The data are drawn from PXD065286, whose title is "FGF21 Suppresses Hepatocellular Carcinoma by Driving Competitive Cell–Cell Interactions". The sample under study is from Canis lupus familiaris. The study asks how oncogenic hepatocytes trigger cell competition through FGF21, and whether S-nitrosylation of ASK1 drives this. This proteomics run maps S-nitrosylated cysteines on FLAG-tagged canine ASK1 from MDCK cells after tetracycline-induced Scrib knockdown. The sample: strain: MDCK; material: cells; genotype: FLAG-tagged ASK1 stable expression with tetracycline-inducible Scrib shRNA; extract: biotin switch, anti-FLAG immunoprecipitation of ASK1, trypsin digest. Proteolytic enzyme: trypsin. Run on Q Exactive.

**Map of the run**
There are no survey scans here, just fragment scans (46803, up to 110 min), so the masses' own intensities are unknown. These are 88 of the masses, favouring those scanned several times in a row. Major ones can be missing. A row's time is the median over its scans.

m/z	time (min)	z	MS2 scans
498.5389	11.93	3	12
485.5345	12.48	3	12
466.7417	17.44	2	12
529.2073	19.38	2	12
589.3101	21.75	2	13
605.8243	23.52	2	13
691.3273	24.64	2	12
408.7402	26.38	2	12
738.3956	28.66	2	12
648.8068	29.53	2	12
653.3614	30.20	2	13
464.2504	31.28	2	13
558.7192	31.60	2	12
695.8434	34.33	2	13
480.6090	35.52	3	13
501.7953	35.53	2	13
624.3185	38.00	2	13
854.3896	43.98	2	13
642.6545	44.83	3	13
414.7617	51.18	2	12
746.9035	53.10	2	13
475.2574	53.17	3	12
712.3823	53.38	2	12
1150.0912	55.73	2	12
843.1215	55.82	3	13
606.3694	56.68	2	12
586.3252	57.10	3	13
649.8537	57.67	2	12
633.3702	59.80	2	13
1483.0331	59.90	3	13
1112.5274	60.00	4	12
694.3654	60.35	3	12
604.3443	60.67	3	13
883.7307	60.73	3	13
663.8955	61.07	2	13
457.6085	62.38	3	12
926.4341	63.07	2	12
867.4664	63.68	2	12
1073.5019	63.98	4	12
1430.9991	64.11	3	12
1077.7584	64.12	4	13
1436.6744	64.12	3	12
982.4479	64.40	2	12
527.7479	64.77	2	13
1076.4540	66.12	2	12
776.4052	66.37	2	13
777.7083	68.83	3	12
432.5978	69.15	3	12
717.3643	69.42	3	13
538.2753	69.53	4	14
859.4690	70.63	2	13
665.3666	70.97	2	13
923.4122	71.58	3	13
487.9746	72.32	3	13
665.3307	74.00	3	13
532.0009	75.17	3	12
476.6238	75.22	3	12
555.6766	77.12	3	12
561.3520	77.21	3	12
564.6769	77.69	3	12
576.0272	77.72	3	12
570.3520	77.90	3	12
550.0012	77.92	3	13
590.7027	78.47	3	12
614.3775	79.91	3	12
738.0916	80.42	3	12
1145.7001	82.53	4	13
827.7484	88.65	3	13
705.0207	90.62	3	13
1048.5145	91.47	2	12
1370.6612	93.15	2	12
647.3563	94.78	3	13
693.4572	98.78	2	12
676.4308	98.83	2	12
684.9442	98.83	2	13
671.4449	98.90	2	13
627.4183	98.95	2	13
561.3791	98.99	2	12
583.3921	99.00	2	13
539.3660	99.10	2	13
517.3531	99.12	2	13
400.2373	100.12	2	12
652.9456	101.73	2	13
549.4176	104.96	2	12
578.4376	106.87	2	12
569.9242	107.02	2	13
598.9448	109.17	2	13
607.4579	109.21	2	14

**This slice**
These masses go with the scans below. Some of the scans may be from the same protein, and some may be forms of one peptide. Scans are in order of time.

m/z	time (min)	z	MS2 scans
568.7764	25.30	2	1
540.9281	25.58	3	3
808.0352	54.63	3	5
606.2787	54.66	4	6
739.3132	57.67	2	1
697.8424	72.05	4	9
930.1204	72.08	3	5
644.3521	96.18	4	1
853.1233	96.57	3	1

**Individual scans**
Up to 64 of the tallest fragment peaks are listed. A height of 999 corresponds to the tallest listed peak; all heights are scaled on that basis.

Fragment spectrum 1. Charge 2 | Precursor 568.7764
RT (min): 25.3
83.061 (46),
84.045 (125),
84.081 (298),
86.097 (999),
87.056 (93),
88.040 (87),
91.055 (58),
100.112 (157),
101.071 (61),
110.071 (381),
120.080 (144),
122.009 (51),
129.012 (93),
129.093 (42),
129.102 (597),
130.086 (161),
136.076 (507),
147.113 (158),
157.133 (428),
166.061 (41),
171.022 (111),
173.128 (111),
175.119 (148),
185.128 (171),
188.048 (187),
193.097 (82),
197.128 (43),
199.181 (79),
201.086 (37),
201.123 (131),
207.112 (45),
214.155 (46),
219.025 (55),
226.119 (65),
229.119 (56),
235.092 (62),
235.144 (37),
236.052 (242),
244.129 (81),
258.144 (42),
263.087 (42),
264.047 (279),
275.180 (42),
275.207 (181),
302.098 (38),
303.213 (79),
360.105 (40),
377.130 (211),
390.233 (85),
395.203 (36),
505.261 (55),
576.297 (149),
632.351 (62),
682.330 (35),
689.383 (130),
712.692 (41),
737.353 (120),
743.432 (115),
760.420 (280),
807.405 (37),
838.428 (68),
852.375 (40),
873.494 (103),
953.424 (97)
Proposed peptide: NC[+45.9877]LALADDKK 90%
Ion assignments: [(147.113, "y1"), (275.207, "y2"), (390.233, "y3"), (505.261, "y4"), (576.297, "y5"), (689.383, "y6"), (760.420, "y7"), (873.494, "y8"), (264.047, "b2"), (377.130, "b3"), (129.102, "y1-H2O"), (130.086, "y1-NH3"), (360.105, "b3-NH3"), (87.056, "a1"), (236.052, "a2"), (302.098, "int(ADD)"), (84.081, "Imm-K-NH3"), (86.097, "Imm-L/I"), (88.040, "Imm-D")]

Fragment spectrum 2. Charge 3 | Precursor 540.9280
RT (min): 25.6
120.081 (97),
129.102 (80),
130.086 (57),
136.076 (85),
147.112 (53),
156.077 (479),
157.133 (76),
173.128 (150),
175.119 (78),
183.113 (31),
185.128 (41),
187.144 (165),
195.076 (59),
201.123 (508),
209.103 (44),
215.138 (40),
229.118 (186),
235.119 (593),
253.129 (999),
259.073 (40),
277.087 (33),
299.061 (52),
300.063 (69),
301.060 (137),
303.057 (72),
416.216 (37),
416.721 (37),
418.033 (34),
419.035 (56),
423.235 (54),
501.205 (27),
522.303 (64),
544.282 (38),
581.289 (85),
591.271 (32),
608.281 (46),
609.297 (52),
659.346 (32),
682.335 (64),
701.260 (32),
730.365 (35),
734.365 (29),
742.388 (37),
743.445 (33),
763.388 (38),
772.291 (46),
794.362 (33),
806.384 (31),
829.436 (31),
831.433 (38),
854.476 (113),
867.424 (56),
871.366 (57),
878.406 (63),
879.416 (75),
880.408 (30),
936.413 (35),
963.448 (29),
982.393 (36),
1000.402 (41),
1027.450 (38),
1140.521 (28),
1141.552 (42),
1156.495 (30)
Proposed peptide: VEM(ox)EDAHTAVVGIPH 80% / something else 20%
Ion assignments: [(156.077, "y1"), (253.129, "y2"), (423.235, "y4"), (522.303, "y5"), (229.118, "b2"), (1000.402, "b9"), (235.119, "y2-H2O"), (982.393, "b9-H2O"), (201.123, "a2")]

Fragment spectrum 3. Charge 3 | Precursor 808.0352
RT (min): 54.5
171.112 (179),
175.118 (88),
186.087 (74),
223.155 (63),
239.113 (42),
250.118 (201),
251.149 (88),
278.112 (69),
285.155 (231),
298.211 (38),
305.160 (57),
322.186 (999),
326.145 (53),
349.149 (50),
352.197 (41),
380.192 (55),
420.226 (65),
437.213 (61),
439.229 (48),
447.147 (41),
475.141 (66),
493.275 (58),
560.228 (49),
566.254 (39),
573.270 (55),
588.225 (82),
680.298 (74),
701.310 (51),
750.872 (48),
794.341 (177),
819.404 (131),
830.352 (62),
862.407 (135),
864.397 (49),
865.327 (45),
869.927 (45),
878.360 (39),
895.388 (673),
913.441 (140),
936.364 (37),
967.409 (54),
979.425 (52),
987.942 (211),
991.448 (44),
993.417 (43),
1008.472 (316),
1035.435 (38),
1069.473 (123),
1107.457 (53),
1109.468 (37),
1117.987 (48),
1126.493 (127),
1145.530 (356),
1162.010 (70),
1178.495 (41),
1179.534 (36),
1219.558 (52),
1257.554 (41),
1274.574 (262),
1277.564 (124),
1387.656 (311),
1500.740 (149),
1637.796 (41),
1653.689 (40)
Proposed peptide: VANYC[+45.9877]STHLLEHITNNEDFR 90%
Ion assignments: [(175.118, "y1"), (322.186, "y2"), (437.213, "y3"), (566.254, "y4"), (680.298, "y5"), (794.341, "y6"), (895.388, "y7"), (1008.472, "y8"), (1145.530, "y9"), (573.270, "y9²⁺"), (1274.574, "y10"), (1387.656, "y11"), (1500.740, "y12"), (750.872, "y12²⁺"), (1637.796, "y13"), (819.404, "y13²⁺"), (869.927, "y14²⁺"), (913.441, "y15²⁺"), (987.942, "y16²⁺"), (1069.473, "y17²⁺"), (1126.493, "y18²⁺"), (1162.010, "y19²⁺"), (171.112, "b2"), (285.155, "b3"), (1035.435, "b9"), (1277.564, "b11"), (305.160, "y2-NH3"), (878.360, "y7-NH3"), (991.448, "y8-NH3"), (1257.554, "y10-NH3"), (979.425, "y16-NH3²⁺"), (1117.987, "y18-NH3²⁺"), (186.087, "int(AN)"), (223.155, "int(HL-CO)"), (239.113, "int(TH)"), (250.118, "int(NY-CO)"), (251.149, "int(HL)"), (278.112, "int(NY)"), (326.145, "int(STH)"), (349.149, "int(ANY)"), (352.197, "int(THL)"), (380.192, "int(LEH)"), (439.229, "int(STHL)"), (475.141, "int(C[+45.9877]STH)"), (493.275, "int(HLLE)")]

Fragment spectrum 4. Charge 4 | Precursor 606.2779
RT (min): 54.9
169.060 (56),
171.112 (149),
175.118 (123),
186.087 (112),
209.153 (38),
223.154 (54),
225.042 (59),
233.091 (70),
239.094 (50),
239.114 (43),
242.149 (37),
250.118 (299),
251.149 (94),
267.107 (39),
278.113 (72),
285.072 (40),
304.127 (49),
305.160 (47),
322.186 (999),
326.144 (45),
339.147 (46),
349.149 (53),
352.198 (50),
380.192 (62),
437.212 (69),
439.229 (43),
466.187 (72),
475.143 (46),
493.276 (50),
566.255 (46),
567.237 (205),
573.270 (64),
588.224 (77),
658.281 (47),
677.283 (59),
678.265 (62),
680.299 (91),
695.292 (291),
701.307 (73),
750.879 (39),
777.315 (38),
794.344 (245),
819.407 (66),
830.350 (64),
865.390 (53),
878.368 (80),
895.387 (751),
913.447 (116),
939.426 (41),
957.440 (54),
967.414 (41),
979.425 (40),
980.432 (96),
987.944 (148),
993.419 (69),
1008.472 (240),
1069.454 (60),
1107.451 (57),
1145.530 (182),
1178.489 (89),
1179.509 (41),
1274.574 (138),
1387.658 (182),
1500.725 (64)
Same neutral mass as scan 3, in a different charge state and at about the same time. Recurring here: that scan's y9²⁺, y10, y11, y12, y12²⁺, y13²⁺, y15²⁺ and y16²⁺.
Proposed peptide: VANYC[+45.9877]STHLLEHITNNEDFR 90%
Ion assignments: [(175.118, "y1"), (322.186, "y2"), (437.212, "y3"), (566.255, "y4"), (680.299, "y5"), (794.344, "y6"), (895.387, "y7"), (1008.472, "y8"), (1145.530, "y9"), (573.270, "y9²⁺"), (1274.574, "y10"), (1387.658, "y11"), (1500.725, "y12"), (750.879, "y12²⁺"), (819.407, "y13²⁺"), (913.447, "y15²⁺"), (987.944, "y16²⁺"), (171.112, "b2"), (305.160, "y2-NH3"), (777.315, "y6-NH3"), (878.368, "y7-NH3"), (979.425, "y16-NH3²⁺"), (186.087, "int(AN)"), (223.154, "int(HL-CO)"), (239.114, "int(TH)"), (250.118, "int(NY-CO)"), (251.149, "int(HL)"), (267.107, "int(EH)"), (278.113, "int(NY)"), (326.144, "int(STH)"), (349.149, "int(ANY)"), (352.198, "int(THL)"), (380.192, "int(LEH)"), (439.229, "int(STHL)"), (475.143, "int(C[+45.9877]STH)"), (493.276, "int(HLLE)")]

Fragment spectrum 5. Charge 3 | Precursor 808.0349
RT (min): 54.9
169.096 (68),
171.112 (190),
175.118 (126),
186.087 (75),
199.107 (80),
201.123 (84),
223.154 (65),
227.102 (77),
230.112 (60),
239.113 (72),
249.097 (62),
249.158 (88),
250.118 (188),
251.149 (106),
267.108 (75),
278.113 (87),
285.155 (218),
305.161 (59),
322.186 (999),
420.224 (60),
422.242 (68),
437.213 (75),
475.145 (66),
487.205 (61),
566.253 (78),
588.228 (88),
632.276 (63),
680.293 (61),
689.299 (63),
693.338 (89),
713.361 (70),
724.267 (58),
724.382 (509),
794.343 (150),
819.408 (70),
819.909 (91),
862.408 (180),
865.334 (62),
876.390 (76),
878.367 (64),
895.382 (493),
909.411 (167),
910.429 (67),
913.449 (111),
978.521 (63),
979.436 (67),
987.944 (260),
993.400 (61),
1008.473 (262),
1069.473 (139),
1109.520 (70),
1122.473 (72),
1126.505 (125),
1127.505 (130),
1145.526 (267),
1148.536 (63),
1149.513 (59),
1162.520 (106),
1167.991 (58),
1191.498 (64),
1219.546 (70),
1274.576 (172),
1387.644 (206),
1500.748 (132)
Same neutral mass as scan 4, in a different charge state and at about the same time. Recurring here: scan 4's y8, y9, y10, y11, y12, y13²⁺, y15²⁺ and y16²⁺.
Proposed peptide: VANYC[+45.9877]STHLLEHITNNEDFR 90%
Ion assignments: [(175.118, "y1"), (322.186, "y2"), (437.213, "y3"), (566.253, "y4"), (680.293, "y5"), (794.343, "y6"), (895.382, "y7"), (1008.473, "y8"), (1145.526, "y9"), (1274.576, "y10"), (1387.644, "y11"), (1500.748, "y12"), (819.408, "y13²⁺"), (913.449, "y15²⁺"), (987.944, "y16²⁺"), (1069.473, "y17²⁺"), (1126.505, "y18²⁺"), (171.112, "b2"), (285.155, "b3"), (1148.536, "b10"), (305.161, "y2-NH3"), (878.367, "y7-NH3"), (1127.505, "y9-H2O"), (979.436, "y16-NH3²⁺"), (186.087, "int(AN)"), (223.154, "int(HL-CO)"), (239.113, "int(TH)"), (249.097, "int(EH-H2O)"), (250.118, "int(NY-CO)"), (251.149, "int(HL)"), (267.108, "int(EH)"), (278.113, "int(NY)"), (475.145, "int(C[+45.9877]STH)"), (819.909, "y13²⁺ 13C")]

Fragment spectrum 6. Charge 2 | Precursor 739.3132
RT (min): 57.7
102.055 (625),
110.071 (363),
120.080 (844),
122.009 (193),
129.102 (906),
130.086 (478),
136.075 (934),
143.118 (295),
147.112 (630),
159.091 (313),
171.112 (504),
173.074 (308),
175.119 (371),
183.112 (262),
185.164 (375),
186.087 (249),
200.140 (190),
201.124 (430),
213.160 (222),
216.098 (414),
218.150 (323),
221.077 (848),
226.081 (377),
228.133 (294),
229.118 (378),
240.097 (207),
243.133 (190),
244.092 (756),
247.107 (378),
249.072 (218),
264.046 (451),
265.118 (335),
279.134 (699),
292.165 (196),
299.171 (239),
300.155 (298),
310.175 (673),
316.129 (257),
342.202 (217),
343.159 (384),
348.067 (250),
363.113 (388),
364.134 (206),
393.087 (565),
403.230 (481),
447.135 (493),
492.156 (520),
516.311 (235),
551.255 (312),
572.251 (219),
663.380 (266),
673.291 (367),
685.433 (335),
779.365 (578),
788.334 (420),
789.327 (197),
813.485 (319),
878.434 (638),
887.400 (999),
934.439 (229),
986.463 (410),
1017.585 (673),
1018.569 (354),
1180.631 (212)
Proposed peptide: VC[+45.9877]NEVVDTC[+45.9877]LYK 90%
Ion assignments: [(147.112, "y1"), (310.175, "y2"), (572.251, "y4"), (788.334, "y6"), (887.400, "y7"), (986.463, "y8"), (249.072, "b2"), (363.113, "b3"), (492.156, "b4"), (129.102, "y1-H2O"), (130.086, "y1-NH3"), (292.165, "y2-H2O"), (221.077, "a2"), (343.159, "int(NEV)"), (364.134, "int(TC[+45.9877]L)"), (393.087, "int(C[+45.9877]NE)"), (102.055, "Imm-E"), (136.075, "Imm-Y")]

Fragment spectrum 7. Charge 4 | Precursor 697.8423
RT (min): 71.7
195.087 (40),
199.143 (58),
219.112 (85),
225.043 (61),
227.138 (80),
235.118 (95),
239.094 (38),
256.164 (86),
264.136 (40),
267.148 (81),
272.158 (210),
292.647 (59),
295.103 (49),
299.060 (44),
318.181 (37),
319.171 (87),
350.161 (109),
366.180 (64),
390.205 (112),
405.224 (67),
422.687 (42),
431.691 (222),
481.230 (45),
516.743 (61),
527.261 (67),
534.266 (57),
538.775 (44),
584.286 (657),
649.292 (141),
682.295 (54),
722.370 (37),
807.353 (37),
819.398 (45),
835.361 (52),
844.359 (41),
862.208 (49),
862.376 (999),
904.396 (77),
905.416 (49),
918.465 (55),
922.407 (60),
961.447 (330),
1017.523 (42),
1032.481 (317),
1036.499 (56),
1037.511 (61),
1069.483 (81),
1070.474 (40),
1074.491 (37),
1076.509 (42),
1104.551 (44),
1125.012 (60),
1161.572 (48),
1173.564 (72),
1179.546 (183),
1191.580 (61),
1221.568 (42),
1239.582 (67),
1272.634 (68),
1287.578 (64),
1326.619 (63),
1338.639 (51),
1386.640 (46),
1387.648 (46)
Proposed peptide: TAVVGIPHGLEDWSFFAVYDGHAGSR 90%
Ion assignments: [(319.171, "y3"), (390.205, "y4"), (527.261, "y5"), (264.136, "y5²⁺"), (584.286, "y6"), (292.647, "y6²⁺"), (350.161, "y7²⁺"), (862.376, "y8"), (431.691, "y8²⁺"), (961.447, "y9"), (481.230, "y9²⁺"), (1032.481, "y10"), (516.743, "y10²⁺"), (1179.546, "y11"), (1326.619, "y12"), (922.407, "y16²⁺"), (272.158, "b3"), (682.295, "y7-NH3"), (844.359, "y8-H2O"), (422.687, "y8-H2O²⁺"), (195.087, "int(HG)"), (199.143, "int(VV)"), (219.112, "int(FA)"), (235.118, "int(PH)"), (256.164, "int(VVG)"), (318.181, "int(FAV)"), (366.180, "int(FFA)"), (405.224, "int(GIPH)"), (534.266, "int(PHGLE)"), (649.292, "int(PHGLED)")]

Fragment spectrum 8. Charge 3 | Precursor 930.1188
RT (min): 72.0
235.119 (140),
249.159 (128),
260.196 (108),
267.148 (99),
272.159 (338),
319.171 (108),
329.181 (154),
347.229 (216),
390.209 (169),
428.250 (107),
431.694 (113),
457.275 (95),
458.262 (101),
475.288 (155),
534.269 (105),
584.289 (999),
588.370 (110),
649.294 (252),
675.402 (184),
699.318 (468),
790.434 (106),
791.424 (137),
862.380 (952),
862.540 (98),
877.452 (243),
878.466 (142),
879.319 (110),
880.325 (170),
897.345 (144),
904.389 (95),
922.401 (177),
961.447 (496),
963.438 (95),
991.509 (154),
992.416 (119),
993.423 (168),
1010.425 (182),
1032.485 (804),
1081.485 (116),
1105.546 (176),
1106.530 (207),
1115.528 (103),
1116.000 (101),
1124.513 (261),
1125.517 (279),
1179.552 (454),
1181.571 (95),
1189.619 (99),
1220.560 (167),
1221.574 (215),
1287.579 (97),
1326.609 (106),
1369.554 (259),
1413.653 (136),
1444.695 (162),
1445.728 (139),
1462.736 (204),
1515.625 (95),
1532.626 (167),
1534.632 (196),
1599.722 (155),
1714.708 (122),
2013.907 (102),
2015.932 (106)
Same neutral mass as scan 7, at another charge and at about the same time. The peaks in common include scan 7's y6, y8, y8²⁺, y9, y10, y11, y12 and y16²⁺.
Proposed peptide: TAVVGIPHGLEDWSFFAVYDGHAGSR 99%
Ion assignments: [(319.171, "y3"), (390.209, "y4"), (584.289, "y6"), (699.318, "y7"), (862.380, "y8"), (431.694, "y8²⁺"), (961.447, "y9"), (1032.485, "y10"), (1179.552, "y11"), (1326.609, "y12"), (1413.653, "y13"), (1599.722, "y14"), (922.401, "y16²⁺"), (2013.907, "y18"), (1124.513, "y20²⁺"), (272.159, "b3"), (428.250, "b5"), (1189.619, "b12"), (1462.736, "b14"), (1116.000, "y20-NH3²⁺"), (235.119, "int(PH)"), (534.269, "int(PHGLE)"), (649.294, "int(PHGLED)")]

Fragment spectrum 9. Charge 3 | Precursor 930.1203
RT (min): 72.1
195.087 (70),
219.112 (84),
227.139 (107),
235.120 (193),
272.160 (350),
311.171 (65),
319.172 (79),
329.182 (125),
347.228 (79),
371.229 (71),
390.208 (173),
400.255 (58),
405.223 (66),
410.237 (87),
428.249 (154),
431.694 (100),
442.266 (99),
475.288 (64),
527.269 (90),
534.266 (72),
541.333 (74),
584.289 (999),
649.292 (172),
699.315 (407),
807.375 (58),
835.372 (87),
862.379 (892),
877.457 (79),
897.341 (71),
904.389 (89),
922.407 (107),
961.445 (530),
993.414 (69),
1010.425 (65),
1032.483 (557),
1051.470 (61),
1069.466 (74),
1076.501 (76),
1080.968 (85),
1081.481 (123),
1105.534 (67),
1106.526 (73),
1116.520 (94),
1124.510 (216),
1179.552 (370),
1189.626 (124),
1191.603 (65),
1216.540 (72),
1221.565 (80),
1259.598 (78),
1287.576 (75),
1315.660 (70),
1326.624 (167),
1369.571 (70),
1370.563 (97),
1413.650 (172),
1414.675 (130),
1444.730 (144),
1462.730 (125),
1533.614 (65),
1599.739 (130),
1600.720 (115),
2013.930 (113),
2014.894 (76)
The same neutral mass as scan 7, at another charge and at about the same time. Recurring here: that scan's y6, y8, y8²⁺, y9, y10, y11, y12 and y16²⁺.
Proposed peptide: TAVVGIPHGLEDWSFFAVYDGHAGSR 99%
Ion assignments: [(319.172, "y3"), (390.208, "y4"), (527.269, "y5"), (584.289, "y6"), (699.315, "y7"), (862.379, "y8"), (431.694, "y8²⁺"), (961.445, "y9"), (1032.483, "y10"), (1179.552, "y11"), (1326.624, "y12"), (1413.650, "y13"), (1599.739, "y14"), (922.407, "y16²⁺"), (1124.510, "y20²⁺"), (272.160, "b3"), (371.229, "b4"), (428.249, "b5"), (541.333, "b6"), (1189.626, "b12"), (1462.730, "b14"), (410.237, "b5-H2O"), (1444.730, "b14-H2O"), (400.255, "a5"), (195.087, "int(HG)"), (219.112, "int(FA)"), (235.120, "int(PH)"), (405.223, "int(GIPH)"), (534.266, "int(PHGLE)"), (649.292, "int(PHGLED)")]

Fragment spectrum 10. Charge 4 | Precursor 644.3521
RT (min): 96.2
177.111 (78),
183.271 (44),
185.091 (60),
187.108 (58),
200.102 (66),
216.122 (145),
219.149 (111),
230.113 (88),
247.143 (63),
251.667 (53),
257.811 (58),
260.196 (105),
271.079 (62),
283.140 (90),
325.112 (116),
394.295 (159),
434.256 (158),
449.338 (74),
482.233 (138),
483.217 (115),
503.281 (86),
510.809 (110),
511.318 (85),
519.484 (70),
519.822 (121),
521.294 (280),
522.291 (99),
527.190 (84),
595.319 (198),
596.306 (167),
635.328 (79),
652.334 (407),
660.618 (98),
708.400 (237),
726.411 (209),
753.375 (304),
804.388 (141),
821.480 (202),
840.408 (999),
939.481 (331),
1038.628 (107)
Proposed peptide: QTAAQLILKAISSYFVSTMSSSIK 90%
Ion assignments: [(260.196, "y2"), (434.256, "y4"), (521.294, "y5"), (652.334, "y6"), (753.375, "y7"), (840.408, "y8"), (939.481, "y9"), (804.388, "y15²⁺"), (230.113, "b2"), (726.411, "b7"), (1038.628, "b10"), (519.822, "b10²⁺"), (503.281, "y5-H2O"), (283.140, "b3-H2O"), (482.233, "b5-H2O"), (483.217, "b5-NH3"), (595.319, "b6-H2O"), (596.306, "b6-NH3"), (708.400, "b7-H2O"), (821.480, "b8-H2O"), (510.809, "b10-H2O²⁺"), (187.108, "int(VS)"), (200.102, "int(AQ)"), (219.149, "int(FV-CO)"), (247.143, "int(FV)")]

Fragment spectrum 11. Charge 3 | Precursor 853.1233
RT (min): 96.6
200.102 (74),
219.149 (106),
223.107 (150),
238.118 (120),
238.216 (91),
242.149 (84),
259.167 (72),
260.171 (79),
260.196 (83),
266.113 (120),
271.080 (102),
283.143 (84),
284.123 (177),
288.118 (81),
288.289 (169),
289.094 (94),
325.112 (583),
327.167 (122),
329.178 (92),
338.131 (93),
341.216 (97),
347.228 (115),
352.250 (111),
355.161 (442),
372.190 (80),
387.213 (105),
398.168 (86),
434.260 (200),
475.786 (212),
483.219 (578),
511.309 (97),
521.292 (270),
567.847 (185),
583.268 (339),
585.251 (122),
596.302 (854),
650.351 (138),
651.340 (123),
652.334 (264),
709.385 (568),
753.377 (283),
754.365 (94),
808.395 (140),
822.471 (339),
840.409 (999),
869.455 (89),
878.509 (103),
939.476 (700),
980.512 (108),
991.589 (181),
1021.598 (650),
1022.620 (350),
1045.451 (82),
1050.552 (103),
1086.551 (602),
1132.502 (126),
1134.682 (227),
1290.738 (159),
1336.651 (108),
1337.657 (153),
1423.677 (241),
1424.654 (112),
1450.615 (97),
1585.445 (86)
Against scan 10, the neutral mass is about 17.03 Da lighter. Shared peaks include that scan's y2, y4, y5, y6, y7, y8 and y9. Shifted by that mass, divided by the ion's charge: that scan's b7 to 709.385, b10 to 1021.598, b10²⁺ to 511.309.
Proposed peptide: (pyro)-QTAAQLILKAISSYFVSTMSSSIK 99%
Ion assignments: [(260.196, "y2"), (347.228, "y3"), (434.260, "y4"), (521.292, "y5"), (652.334, "y6"), (753.377, "y7"), (840.409, "y8"), (939.476, "y9"), (1086.551, "y10"), (1336.651, "y12"), (1423.677, "y13"), (284.123, "b3"), (355.161, "b4"), (483.219, "b5"), (596.302, "b6"), (709.385, "b7"), (822.471, "b8"), (475.786, "b9²⁺"), (1021.598, "b10"), (511.309, "b10²⁺"), (1134.682, "b11"), (567.847, "b11²⁺"), (266.113, "b3-H2O"), (338.131, "b4-NH3"), (1290.738, "b13-H2O"), (327.167, "a4"), (200.102, "int(AQ)"), (242.149, "int(QL)"), (398.168, "int(SYF)"), (1337.657, "y12 13C")]

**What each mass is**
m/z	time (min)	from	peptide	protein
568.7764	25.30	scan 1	NC[+45.9877]LALADDKK	MACROH2A1
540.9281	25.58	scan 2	VEM(ox)EDAHTAVVGIPH (uncertain)	PPM1B, if the peptide is right
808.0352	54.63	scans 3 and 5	VANYC[+45.9877]STHLLEHITNNEDFR	PPM1B
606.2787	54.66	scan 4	VANYC[+45.9877]STHLLEHITNNEDFR	PPM1B
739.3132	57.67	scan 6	VC[+45.9877]NEVVDTC[+45.9877]LYK	a variant or close relative of PPM1B
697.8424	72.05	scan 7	TAVVGIPHGLEDWSFFAVYDGHAGSR	PPM1B
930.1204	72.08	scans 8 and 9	TAVVGIPHGLEDWSFFAVYDGHAGSR	PPM1B
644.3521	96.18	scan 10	QTAAQLILKAISSYFVSTMSSSIK	MACROH2A1
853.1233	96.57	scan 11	(pyro)-QTAAQLILKAISSYFVSTMSSSIK	MACROH2A1

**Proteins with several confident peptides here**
- Scans 1, 10 and 11: 2 peptides of Core histone macro-H2A (MACROH2A1, A0A8C0S4U0). These scans cover residues 296-305 and 324-347 of its 372 residues.
- Scans 3, 4, 5, 6, 7, 8 and 9: 3 peptides of Protein phosphatase 1B (PPM1B, A0A8C0N3R5) or of its close relatives. Scan 2 may belong here too.